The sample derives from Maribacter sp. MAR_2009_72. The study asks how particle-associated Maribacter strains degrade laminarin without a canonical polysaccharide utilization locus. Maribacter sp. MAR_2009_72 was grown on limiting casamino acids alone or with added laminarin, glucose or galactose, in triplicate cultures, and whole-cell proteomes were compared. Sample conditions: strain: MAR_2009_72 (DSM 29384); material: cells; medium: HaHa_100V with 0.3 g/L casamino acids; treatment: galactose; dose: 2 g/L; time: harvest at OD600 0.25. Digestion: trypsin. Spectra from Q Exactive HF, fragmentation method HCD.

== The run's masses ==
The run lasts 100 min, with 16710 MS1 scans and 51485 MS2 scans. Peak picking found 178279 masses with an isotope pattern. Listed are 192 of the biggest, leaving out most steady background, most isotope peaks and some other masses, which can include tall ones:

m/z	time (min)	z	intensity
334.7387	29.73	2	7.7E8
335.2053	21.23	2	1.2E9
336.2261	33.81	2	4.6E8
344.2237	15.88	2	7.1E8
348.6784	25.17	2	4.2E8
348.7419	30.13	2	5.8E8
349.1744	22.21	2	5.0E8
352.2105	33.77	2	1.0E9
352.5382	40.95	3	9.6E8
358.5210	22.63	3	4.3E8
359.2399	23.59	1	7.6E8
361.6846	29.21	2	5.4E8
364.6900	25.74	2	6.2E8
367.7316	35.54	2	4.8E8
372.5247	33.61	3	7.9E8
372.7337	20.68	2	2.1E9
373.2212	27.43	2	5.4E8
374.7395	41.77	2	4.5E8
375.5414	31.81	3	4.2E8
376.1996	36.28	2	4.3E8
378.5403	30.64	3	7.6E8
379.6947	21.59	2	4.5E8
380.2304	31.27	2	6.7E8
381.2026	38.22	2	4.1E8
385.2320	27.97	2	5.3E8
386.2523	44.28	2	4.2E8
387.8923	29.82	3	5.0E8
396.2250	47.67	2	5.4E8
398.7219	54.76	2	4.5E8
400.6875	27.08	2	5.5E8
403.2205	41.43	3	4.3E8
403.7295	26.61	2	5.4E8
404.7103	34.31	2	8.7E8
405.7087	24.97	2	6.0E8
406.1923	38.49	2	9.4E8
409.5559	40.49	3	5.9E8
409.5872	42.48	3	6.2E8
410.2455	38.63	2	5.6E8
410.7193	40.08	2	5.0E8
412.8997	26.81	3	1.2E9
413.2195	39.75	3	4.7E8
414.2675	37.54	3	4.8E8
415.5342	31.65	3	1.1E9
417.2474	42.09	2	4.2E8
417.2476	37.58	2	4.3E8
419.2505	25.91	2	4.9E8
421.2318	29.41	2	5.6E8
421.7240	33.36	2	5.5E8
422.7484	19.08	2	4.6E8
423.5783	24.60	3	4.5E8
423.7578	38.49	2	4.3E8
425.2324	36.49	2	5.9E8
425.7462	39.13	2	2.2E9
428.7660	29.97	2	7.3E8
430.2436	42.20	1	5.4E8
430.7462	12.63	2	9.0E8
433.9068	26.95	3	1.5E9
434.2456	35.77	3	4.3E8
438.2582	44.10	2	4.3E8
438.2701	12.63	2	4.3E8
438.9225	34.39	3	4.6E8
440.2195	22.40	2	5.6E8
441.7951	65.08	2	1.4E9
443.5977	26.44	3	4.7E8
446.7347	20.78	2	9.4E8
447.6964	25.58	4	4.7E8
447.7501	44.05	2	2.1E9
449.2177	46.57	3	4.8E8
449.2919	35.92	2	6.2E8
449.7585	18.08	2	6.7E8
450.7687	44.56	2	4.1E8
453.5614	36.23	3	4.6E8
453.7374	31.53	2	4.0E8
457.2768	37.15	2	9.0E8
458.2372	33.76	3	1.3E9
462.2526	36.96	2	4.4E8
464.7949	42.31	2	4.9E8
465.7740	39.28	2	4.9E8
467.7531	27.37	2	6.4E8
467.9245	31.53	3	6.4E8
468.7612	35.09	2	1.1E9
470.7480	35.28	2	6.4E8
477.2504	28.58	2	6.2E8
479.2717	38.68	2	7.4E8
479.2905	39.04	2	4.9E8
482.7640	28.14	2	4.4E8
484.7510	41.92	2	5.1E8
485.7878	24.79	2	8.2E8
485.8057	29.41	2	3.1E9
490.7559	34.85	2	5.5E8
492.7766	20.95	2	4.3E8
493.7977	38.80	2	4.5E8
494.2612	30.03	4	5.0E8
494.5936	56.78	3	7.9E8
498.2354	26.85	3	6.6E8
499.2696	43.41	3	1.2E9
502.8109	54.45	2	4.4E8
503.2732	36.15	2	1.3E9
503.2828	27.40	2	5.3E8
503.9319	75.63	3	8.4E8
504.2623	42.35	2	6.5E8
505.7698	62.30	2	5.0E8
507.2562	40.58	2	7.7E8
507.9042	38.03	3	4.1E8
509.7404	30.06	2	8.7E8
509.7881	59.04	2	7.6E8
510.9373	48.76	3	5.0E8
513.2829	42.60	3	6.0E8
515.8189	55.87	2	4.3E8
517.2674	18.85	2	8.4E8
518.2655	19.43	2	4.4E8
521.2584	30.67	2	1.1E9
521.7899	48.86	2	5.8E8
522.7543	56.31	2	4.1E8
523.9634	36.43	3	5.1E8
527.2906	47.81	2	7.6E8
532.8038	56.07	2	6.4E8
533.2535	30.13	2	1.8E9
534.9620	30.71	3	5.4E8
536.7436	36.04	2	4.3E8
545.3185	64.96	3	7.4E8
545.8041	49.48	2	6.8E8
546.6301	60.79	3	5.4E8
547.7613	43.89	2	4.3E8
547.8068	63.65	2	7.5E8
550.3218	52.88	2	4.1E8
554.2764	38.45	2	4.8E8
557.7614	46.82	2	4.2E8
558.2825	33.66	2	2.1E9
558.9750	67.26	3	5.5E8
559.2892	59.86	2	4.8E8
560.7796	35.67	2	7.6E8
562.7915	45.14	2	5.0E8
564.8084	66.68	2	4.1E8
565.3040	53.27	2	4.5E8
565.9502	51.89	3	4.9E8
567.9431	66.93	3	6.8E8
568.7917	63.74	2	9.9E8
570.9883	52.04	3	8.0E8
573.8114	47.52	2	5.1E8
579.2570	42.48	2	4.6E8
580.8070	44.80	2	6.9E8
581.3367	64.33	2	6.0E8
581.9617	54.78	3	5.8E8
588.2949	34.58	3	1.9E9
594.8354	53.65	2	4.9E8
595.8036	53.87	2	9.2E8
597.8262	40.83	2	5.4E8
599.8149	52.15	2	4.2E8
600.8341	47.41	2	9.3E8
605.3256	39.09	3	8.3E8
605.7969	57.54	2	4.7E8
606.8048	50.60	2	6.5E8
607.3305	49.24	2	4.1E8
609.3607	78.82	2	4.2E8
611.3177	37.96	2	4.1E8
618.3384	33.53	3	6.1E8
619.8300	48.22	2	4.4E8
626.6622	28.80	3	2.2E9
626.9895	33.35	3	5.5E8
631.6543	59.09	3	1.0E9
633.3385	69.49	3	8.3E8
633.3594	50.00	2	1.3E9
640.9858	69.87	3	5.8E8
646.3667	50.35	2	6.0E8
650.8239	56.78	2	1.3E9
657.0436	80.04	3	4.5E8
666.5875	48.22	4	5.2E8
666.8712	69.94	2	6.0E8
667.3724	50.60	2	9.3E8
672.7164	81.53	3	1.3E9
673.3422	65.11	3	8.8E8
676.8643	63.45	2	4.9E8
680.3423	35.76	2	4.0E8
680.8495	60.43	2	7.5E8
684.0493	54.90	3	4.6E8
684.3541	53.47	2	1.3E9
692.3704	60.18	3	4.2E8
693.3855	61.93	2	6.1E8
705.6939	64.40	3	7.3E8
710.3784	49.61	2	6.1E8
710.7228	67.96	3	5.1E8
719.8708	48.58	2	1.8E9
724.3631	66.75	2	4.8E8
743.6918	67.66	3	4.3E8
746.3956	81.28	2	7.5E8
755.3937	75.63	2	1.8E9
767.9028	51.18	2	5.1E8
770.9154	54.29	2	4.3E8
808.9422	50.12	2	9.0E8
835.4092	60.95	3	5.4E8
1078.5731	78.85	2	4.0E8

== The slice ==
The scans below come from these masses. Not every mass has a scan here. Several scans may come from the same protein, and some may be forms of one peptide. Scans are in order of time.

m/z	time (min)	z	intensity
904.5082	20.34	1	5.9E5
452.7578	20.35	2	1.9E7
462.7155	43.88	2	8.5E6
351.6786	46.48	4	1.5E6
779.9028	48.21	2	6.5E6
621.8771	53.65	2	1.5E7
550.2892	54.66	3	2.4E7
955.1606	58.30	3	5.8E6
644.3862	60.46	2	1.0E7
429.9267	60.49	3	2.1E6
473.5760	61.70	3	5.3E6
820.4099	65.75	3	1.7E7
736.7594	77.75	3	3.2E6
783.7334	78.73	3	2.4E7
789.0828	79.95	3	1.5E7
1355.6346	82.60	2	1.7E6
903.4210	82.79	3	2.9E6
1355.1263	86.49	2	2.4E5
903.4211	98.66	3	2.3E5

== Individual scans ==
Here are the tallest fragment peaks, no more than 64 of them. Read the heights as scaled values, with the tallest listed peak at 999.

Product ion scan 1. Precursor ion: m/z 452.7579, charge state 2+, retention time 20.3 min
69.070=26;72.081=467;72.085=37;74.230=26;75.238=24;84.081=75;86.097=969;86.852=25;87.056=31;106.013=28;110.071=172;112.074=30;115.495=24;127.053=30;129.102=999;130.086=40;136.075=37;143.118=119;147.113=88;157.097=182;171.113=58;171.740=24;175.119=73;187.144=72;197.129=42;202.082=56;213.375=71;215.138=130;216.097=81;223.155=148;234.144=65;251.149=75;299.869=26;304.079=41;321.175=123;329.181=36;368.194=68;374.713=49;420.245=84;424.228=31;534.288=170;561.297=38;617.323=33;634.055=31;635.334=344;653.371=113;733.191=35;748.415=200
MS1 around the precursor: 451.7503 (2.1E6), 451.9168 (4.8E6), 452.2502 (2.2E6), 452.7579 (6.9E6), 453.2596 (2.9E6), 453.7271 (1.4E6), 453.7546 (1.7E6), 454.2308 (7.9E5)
Matched peaks: y1 +K = 147.113, y2 +S = 234.144, y3 +S = 321.175, y4 +V = 420.245, y5 +N = 534.288, y6 +T = 635.334, y7 +I = 748.415, y7^2+ = 374.713, b2 +GV = 157.097, y1-17 = 130.086, y6-18 = 617.323, a2 = 129.102, int IT-28 = 187.144, int IT-18 = 197.129, int IT = 215.138, int TN = 216.097, int ITN = 329.181, imm. V = 72.081, imm. K-17 = 84.081, imm. L/I = 86.097, imm. N = 87.056
Sequence: GVITNVSSK
Confidence in the match: 99%

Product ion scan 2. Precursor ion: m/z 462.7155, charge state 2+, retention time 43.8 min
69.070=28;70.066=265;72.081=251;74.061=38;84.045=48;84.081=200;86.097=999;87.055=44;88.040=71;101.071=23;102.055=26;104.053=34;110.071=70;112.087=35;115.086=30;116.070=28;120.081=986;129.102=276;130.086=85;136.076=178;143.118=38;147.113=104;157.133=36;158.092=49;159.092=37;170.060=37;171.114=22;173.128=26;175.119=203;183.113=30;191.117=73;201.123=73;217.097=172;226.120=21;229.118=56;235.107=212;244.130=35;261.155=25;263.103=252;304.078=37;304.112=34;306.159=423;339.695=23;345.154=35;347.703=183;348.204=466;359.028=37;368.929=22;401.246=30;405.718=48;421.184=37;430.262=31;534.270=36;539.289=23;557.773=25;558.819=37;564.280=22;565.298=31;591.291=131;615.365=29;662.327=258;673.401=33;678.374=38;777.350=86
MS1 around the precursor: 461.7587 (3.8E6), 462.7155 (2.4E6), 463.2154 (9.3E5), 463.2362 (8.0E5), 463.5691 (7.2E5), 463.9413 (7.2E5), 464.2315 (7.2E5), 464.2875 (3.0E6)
Matched peaks: y1 +R = 175.119, y2 +M = 306.159, y3 +D = 421.184, y4 +L = 534.270, y5 +G = 591.291, y6 +A = 662.327, y7 +D = 777.350, b2 +FD = 263.103, y1-17 = 158.092, a2 = 235.107, int GL-28 = 143.118, int GL = 171.114, int LD-28 = 201.123, int LD = 229.118, imm. L/I = 86.097, imm. D = 88.040, imm. M = 104.053, imm. R-17 = 112.087, imm. F = 120.081
Sequence: FDAGLDMR
Confidence in the match: 99%

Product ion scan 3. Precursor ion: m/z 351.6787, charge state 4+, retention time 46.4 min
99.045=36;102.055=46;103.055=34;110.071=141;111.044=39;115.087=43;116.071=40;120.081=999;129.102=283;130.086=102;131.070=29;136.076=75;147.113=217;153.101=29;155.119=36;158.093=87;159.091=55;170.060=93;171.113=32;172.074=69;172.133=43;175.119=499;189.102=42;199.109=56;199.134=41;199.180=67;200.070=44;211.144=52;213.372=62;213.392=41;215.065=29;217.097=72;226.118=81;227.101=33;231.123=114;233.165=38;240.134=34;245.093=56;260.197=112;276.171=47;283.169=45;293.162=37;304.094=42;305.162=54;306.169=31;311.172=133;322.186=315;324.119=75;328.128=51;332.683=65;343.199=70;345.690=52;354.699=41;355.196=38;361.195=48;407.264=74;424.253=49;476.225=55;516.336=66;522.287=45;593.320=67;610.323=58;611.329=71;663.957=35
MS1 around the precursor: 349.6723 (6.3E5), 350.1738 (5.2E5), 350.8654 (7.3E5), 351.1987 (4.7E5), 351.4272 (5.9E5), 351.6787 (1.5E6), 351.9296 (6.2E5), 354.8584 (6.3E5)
Matched peaks: no assignments
Sequence: unassigned

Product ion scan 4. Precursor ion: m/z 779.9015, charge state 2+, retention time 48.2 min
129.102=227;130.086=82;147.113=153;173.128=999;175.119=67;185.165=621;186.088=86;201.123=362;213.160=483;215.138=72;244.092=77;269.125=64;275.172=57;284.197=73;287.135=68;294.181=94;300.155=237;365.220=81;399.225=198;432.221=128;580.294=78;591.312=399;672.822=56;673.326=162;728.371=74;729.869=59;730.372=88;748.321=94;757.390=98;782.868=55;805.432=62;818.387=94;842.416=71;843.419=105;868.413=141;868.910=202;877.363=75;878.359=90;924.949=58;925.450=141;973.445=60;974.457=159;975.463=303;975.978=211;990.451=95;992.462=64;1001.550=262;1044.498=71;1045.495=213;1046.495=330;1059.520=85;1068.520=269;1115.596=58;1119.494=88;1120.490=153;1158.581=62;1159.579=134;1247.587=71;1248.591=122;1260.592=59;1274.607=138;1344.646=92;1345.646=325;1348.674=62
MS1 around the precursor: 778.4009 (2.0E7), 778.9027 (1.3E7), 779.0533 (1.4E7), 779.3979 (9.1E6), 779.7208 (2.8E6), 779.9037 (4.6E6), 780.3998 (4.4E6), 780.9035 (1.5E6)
Matched peaks: y1 +K = 147.113, y7 = 805.432, y9 +PV = 1001.550, y10 +N = 1115.596, b2 +TV = 201.123, y1-18 = 129.102, y1-17 = 130.086, a2 = 173.128
Sequence: TVNENPVTLSLEDK
Confidence in the match: 90%
Looks chimeric with: SLGQTLTASEVKELENSDQER/3 at m/z 778.72, with y1 = 175.119, y3 = 432.221, y6 = 748.321, y7 = 877.363, y8 = 990.451, y9 = 1119.494, y10 = 1247.587

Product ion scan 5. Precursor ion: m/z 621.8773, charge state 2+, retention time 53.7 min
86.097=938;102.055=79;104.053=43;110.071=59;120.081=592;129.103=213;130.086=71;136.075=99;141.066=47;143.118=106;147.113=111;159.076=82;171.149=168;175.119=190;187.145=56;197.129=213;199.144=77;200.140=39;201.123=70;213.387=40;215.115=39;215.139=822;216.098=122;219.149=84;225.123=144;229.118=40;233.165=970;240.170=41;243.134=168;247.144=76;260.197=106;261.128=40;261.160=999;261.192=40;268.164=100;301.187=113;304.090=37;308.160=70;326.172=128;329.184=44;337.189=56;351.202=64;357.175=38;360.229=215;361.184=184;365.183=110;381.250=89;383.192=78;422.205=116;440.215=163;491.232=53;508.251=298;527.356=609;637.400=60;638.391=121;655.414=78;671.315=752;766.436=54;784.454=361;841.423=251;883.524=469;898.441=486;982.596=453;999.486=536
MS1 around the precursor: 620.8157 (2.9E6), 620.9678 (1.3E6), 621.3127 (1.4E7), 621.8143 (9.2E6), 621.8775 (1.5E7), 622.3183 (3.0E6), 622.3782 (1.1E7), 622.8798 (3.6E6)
Matched peaks: y1 +K = 147.113, y2 +I = 260.197, y5 +PGI = 527.356, y6 +Q = 655.414, y7 +E = 784.454, y8 +V = 883.524, y9 +V = 982.596, b2 +LF = 261.160, b3 +V = 360.229, y1-18 = 129.103, y1-17 = 130.086, y6-17 = 638.391, a2 = 233.165, int VV-28 = 171.149, int VV = 199.144, int VE-28 = 201.123, int FV-28 = 219.149, int VE = 229.118, int FV = 247.144, int PGI = 268.164, int VEQ = 357.175, int PGII = 381.250, imm. L/I = 86.097, imm. E = 102.055, imm. F = 120.081
Sequence: LFVVEQPGIIK
Confidence in the match: 99%
Looks chimeric with: ELTGGIYFGER/2 at m/z 621.31, with y1 = 175.119, b2 = 243.134, y3 = 361.184, y4 = 508.251, y5 = 671.315, y7 = 841.423, y8 = 898.441, y9 = 999.486

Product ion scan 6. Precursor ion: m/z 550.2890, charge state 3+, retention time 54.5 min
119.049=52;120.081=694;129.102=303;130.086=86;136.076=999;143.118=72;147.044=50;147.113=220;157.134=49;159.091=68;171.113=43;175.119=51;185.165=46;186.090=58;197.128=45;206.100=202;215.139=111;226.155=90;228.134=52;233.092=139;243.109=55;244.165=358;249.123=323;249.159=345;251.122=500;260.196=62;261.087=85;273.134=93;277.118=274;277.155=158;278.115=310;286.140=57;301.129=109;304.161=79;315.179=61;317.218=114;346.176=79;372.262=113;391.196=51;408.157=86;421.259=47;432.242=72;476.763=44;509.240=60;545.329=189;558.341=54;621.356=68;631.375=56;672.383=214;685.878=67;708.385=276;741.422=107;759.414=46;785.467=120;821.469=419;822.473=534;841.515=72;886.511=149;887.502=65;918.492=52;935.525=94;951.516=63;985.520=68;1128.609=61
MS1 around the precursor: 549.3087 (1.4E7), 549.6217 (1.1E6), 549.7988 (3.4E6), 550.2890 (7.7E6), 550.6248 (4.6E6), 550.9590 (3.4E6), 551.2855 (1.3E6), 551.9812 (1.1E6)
Matched peaks: y1 +K = 147.113, y2 +P = 244.165, y3 +K = 372.262, y4 +W = 558.341, y5 +N = 672.383, y6 +I = 785.467, y7 +T = 886.511, y9 +NQ = 1128.609, y10^2+ +L = 621.356, y11^2+ +E = 685.878, y12^2+ +F = 759.414, b3 +MFE = 408.157, y1-18 = 129.102, y1-17 = 130.086, y2-18 = 226.155, a2 = 251.122, imm. F = 120.081, imm. W = 159.091
Sequence: MFELNQTINWKPK
Confidence in the match: 99%

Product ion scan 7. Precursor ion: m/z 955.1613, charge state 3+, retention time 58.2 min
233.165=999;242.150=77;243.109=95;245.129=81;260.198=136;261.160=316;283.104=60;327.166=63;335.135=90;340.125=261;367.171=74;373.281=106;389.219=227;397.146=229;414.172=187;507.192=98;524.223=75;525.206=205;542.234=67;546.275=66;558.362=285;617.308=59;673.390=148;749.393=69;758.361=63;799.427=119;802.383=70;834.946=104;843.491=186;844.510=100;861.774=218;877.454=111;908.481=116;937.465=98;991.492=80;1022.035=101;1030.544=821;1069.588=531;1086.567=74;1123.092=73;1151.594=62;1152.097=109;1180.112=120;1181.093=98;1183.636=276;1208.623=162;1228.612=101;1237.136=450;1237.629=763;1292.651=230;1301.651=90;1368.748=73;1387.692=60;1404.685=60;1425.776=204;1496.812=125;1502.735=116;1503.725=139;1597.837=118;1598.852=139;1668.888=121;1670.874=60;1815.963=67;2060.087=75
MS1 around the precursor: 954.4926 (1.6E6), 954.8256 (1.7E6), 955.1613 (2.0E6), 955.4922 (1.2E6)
Matched peaks: no assignments
Sequence: no peptide assigned

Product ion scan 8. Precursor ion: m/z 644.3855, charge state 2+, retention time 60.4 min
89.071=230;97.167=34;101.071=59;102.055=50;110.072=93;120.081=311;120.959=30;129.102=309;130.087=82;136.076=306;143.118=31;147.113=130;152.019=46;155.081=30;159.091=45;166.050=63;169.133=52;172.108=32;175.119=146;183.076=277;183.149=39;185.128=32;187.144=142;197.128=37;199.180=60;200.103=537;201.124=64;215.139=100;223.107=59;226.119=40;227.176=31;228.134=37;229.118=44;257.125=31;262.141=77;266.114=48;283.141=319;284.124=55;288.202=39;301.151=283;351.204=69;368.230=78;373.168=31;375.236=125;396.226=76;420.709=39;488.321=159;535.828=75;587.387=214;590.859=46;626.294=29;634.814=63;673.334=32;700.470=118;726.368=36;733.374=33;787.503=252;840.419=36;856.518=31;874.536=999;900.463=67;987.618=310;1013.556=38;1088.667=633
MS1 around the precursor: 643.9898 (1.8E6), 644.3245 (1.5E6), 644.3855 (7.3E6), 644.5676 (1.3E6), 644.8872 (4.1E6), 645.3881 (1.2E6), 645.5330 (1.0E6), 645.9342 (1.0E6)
Matched peaks: y1 +R = 175.119, y2 +I = 288.202, y3 +S = 375.236, y4 +L = 488.321, y5 +V = 587.387, y6 +L = 700.470, y7 +S = 787.503, y8 +S = 874.536, y9 +I = 987.618, y10 +T = 1088.667, b2 +AQ = 200.103, b3 +T = 301.151, y8-18 = 856.518, y10-18^2+ = 535.828, b2-17 = 183.076, b3-18 = 283.141, b3-17 = 284.124, b4-18 = 396.226, a2 = 172.108, int TI-28 = 187.144, int TI-18 = 197.128, int IS = 201.124, int TI = 215.139, imm. Q = 101.071
Sequence: AQTISSLVLSIR
Confidence in the match: 99%

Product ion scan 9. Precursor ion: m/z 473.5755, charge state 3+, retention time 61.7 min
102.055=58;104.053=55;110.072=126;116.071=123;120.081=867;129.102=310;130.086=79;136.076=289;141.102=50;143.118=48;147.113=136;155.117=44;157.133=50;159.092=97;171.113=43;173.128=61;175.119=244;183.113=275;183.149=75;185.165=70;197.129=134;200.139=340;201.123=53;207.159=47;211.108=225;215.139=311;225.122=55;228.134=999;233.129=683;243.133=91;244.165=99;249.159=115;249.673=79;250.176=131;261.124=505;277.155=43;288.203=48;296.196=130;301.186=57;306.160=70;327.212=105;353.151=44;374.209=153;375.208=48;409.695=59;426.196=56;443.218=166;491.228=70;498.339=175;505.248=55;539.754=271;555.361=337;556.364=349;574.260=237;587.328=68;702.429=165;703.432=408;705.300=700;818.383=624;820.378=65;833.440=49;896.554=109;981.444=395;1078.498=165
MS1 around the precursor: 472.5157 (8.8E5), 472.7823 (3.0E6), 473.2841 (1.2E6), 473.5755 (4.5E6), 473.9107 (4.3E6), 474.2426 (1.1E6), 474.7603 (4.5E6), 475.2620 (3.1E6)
Matched peaks: y1 +R = 175.119, y2 +M = 306.160, y3 +H = 443.218, y4 +M = 574.260, y5 +M = 705.300, y5^2+ = 353.151, y6 +I = 818.383, y6^2+ = 409.695, y7 +Y = 981.444, y7^2+ = 491.228, y8 +P = 1078.498, y8^2+ = 539.754, b2 +LN = 228.134, y3-17 = 426.196, b2-17 = 211.108, a2 = 200.139, int PY-28 = 233.129, int YI-28 = 249.159, int PY = 261.124, int YI = 277.155, int IPY = 374.209, int PYIM = 505.248, imm. M = 104.053, imm. H = 110.072, imm. Y = 136.076
Sequence: LNIPYIMMHMR
Confidence in the match: 99%

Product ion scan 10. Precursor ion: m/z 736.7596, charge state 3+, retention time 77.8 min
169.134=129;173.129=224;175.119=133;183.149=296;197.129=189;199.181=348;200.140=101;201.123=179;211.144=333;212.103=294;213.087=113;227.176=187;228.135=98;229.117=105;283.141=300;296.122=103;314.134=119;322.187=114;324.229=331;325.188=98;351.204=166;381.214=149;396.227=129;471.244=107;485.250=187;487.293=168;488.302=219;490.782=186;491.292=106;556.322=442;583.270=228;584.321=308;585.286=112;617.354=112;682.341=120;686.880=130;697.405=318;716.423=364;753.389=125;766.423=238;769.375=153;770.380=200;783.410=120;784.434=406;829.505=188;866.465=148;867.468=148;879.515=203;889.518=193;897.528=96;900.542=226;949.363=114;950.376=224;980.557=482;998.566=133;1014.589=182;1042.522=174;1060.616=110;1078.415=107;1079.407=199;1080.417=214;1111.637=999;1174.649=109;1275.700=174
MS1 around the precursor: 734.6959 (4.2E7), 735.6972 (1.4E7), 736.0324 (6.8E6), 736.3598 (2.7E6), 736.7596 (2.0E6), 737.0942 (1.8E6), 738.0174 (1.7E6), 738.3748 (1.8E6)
Matched peaks: y4 = 488.302, y5 +E = 617.354, y6 +V = 716.423, y7 +I = 829.505, y8 +A = 900.542, y9 +N = 1014.589, y10 +P = 1111.637, y10^2+ = 556.322, b3 +IAH = 322.187, b4 +Y = 485.250, b5 +V = 584.321, b6 +L = 697.405, b7 +S = 784.434, b8 +I = 897.528, b9 +T = 998.566, b7-18 = 766.423, b8-18 = 879.515, b9-18 = 980.557, b9-18^2+ = 490.782, int VP-28 = 169.134, int LS-28 = 173.129, int VP = 197.129, int LS = 201.123, int PN = 212.103, int VE = 229.117, int PNA = 283.141, int PNAI = 396.227, int IVEE = 471.244
Sequence: IAHYVLSITVPNAIVEELVK
Confidence in the match: 99%

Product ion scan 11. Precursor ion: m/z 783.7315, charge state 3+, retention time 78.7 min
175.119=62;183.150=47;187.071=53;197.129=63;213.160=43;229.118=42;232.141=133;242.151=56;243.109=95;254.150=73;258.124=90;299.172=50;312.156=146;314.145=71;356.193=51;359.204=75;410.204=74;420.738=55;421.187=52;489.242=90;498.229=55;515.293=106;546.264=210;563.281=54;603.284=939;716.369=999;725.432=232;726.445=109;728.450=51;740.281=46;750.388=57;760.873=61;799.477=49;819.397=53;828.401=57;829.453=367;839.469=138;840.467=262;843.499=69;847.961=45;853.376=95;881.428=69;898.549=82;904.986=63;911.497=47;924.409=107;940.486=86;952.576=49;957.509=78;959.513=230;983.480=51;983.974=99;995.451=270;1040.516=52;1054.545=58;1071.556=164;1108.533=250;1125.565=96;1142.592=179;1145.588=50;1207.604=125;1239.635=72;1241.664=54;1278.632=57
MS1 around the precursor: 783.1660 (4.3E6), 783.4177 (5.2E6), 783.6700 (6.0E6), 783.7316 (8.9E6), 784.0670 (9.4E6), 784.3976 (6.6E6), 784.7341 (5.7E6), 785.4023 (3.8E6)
Matched peaks: y1 +R = 175.119, y2 +G = 232.141, y5 +GAE = 489.242, y6 +G = 546.264, y7 +G = 603.284, y8 +L = 716.369, y9 +I = 829.453, y10 +Q = 957.509, y11 +N = 1071.556, y12 +A = 1142.592, y13 +V = 1241.664, b7 = 853.376, b8 +A = 924.409, b9 +A = 995.451, b9^2+ = 498.229, b10 +L = 1108.533, b11 +V = 1207.604, b12 +A = 1278.632, b14^2+ +NQ = 760.873, y10-17 = 940.486, y12-17 = 1125.565, y12-17^2+ = 563.281, int EG = 187.071, int LV = 213.160, int QI = 242.151, int NQ = 243.109, int ANQ = 314.145, int NQI = 356.193
Sequence: MKDSDYLAALVANQILGGGAEGR
Confidence in the match: 99%

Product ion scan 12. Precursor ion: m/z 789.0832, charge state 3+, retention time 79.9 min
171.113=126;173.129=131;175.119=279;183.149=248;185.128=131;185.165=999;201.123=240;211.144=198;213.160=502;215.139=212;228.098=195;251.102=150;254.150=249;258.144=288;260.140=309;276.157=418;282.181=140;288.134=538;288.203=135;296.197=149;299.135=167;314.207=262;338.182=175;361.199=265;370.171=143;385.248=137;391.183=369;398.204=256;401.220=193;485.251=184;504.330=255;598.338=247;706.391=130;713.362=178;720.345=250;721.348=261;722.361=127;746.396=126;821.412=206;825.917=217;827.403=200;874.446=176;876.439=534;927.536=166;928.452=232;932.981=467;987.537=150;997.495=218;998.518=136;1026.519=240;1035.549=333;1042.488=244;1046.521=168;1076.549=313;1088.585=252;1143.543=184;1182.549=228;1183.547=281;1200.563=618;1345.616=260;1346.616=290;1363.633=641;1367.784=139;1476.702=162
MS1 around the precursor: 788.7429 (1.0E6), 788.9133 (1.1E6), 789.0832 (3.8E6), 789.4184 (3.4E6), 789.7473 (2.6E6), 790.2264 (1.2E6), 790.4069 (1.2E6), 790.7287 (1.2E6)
Matched peaks: y2 +EK = 276.157, y3 +D = 391.183, y6 +ELI = 746.396, y7 +Q = 874.446, y8 +I = 987.537, y9 +T = 1088.585, y14^2+ = 825.917, y15^2+ +T = 876.439, y16^2+ +L = 932.981, y18^2+ +TW = 1076.549, b2 +VI = 213.160, b3 +T = 314.207, y2-18 = 258.144, b3-18 = 296.197, a2 = 185.165, int ITW = 401.220
Sequence: VITWLTGFDDKTIQELIDEK with an M+1 precursor
Confidence in the match: 99%

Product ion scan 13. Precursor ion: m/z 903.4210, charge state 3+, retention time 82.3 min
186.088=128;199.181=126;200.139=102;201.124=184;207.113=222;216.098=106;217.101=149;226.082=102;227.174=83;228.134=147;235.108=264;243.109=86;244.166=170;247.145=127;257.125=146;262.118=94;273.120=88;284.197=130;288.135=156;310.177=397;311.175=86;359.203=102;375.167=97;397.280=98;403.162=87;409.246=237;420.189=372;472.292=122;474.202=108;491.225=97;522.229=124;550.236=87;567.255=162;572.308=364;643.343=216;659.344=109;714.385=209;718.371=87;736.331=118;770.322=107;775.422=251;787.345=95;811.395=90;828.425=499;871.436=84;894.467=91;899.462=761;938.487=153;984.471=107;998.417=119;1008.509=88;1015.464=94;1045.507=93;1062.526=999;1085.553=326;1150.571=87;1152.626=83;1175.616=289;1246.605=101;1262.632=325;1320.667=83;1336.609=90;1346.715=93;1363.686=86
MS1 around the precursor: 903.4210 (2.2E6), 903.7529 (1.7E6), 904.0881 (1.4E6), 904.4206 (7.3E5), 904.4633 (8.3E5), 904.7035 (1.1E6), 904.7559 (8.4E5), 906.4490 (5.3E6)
Matched peaks: y2 +YK = 310.177, y3 +V = 409.246, y4 +Y = 572.308, y5 +A = 643.343, y6 +A = 714.385, y7 +N = 828.425, y8 +A = 899.462, y9 +Y = 1062.526, y10 +L = 1175.616, y11 +S = 1262.632, y12 +T = 1363.686, b2 +FS = 235.108, b4 +AN = 420.189, b5 +F = 567.255, b7 +GY = 787.345, b9 +DL = 1015.464, y7-17 = 811.395, y9-17 = 1045.507, b2-18 = 217.101, b3-18 = 288.135, b4-17 = 403.162, b5-17 = 550.236, b7-17 = 770.322, b9-17 = 998.417, a2 = 207.113, int AN = 186.088, int LS = 201.124, int NT = 216.098, int ANA = 257.125, int NF = 262.118, int SAN = 273.120
Sequence: FSANFGYDLSENTSLYANAAYVYK
Confidence in the match: 99%

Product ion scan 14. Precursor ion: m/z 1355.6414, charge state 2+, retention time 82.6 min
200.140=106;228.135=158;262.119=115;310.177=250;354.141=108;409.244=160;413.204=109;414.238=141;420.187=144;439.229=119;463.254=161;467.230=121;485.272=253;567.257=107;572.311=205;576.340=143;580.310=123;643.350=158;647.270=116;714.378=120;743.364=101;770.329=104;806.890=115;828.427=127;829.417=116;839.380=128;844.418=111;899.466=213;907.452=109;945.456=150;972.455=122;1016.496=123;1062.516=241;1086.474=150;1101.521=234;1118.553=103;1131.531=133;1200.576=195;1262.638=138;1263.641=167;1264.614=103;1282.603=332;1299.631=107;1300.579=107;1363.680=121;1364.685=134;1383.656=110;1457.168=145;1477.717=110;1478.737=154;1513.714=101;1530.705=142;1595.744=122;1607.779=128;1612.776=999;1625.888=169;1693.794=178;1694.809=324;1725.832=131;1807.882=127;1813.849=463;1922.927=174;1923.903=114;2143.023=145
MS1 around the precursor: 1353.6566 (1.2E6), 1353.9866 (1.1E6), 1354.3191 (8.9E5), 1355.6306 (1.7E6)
Matched peaks: y2 +YK = 310.177, y3 +V = 409.244, y4 +Y = 572.311, y5 +A = 643.350, y6 +A = 714.378, y7 +N = 828.427, y8 +A = 899.466, y9 +Y = 1062.516, y11 +SL = 1262.638, y12 +T = 1363.680, y13 +N = 1477.717, y15 +SE = 1693.794, b4 = 420.187, b5 +F = 567.257, b7-17 = 770.329, y11 13C = 1263.641, y12 13C = 1364.685, y15 13C = 1694.809
Sequence: FSANFGYDLSENTSLYANAAYVYK with an M+2 precursor
Confidence in the match: 65%
Next best: FSANFGYDLSEN(+0.98)TSLYANAAYVYK with an M+1 precursor - 35%

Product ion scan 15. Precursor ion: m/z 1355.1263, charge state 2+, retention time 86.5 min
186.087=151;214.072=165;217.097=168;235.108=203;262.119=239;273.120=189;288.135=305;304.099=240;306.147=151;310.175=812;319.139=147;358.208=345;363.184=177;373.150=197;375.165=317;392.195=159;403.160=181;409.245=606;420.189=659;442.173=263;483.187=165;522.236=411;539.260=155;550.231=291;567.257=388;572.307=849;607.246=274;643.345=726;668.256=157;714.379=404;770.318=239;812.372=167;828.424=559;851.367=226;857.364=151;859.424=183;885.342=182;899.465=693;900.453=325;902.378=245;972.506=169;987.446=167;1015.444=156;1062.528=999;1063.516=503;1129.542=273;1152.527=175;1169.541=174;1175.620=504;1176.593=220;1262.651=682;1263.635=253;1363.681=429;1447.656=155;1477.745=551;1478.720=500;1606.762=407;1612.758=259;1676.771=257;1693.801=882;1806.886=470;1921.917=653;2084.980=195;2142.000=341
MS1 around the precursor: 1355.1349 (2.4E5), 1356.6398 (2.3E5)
Matched peaks: y2 +YK = 310.175, y3 +V = 409.245, y4 +Y = 572.307, y5 +A = 643.345, y6 +A = 714.379, y7 +N = 828.424, y8 +A = 899.465, y9 +Y = 1062.528, y10 +L = 1175.620, y11 +S = 1262.651, y12 +T = 1363.681, y13 +N = 1477.745, y14 +E = 1606.762, y15 +S = 1693.801, y16 +L = 1806.886, y17 +D = 1921.917, y18 +Y = 2084.980, y19 +G = 2142.000, b2 +FS = 235.108, b3 +A = 306.147, b4 +N = 420.189, b5 +F = 567.257, b8 +GYD = 902.378, b9 +L = 1015.444, y15-17 = 1676.771, b2-18 = 217.097, b3-18 = 288.135, b4-17 = 403.160, b5-17 = 550.231, b6-17 = 607.246, b7-17 = 770.318, b8-17 = 885.342, a4 = 392.195, a5 = 539.260, int AN = 186.087, int NF = 262.119, int SAN = 273.120, int NFG = 319.139, int FGYD = 483.187
Sequence: FSANFGYDLSENTSLYANAAYVYK with an M+1 precursor
Confidence in the match: 99%

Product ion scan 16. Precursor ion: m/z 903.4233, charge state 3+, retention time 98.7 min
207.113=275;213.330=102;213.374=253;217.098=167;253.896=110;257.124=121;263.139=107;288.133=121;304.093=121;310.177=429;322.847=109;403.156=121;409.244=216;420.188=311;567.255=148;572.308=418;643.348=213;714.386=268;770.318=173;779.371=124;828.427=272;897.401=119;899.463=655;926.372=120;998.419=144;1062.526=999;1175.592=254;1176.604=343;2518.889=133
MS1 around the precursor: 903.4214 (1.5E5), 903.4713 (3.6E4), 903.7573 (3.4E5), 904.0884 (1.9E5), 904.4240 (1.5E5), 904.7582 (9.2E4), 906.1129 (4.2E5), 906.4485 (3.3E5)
The same precursor as scan 13, but 16 min later. The peaks in common include scan 13's y2, y3, y4, y5, y6, y7, y8 and y9.
Matched peaks: y2 +YK = 310.177, y3 +V = 409.244, y4 +Y = 572.308, y5 +A = 643.348, y6 +A = 714.386, y7 +N = 828.427, y8 +A = 899.463, y9 +Y = 1062.526, b4 = 420.188, b5 +F = 567.255, b2-18 = 217.098, b3-18 = 288.133, b4-17 = 403.156, b7-17 = 770.318, b9-17 = 998.419, a2 = 207.113, int ANA = 257.124, int YV = 263.139
Sequence: FSANFGYDLSENTSLYANAAYVYK
Confidence in the match: 90%

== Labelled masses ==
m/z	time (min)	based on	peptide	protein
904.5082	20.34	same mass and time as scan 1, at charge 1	GVITNVSSK	-
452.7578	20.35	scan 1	GVITNVSSK	-
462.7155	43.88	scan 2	FDAGLDMR	-
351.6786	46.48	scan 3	not assigned	-
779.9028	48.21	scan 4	TVNENPVTLSLEDK	-
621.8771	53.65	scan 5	LFVVEQPGIIK	-
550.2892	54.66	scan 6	MFELNQTINWKPK	a variant or close relative of ileS
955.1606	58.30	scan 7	not assigned	-
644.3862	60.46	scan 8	AQTISSLVLSIR	a variant or close relative of ileS
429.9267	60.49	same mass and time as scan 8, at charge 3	AQTISSLVLSIR	a variant or close relative of ileS
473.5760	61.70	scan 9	LNIPYIMMHMR	-
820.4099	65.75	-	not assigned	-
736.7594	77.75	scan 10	IAHYVLSITVPNAIVEELVK	-
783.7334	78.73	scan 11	MKDSDYLAALVANQILGGGAEGR	-
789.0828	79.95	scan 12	VITWLTGFDDKTIQELIDEK with an M+1 precursor	-
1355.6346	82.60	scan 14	FSANFGYDLSENTSLYANAAYVYK with an M+2 precursor (uncertain)	-
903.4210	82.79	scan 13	FSANFGYDLSENTSLYANAAYVYK	-
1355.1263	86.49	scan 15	FSANFGYDLSENTSLYANAAYVYK with an M+1 precursor	-
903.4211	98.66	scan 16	FSANFGYDLSENTSLYANAAYVYK	-

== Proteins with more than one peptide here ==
- Scans 6 and 8: 2 peptides of Isoleucine--tRNA ligase (ileS, A0ABY0UZ54, Maribacter dokdonensis) or of its close relatives.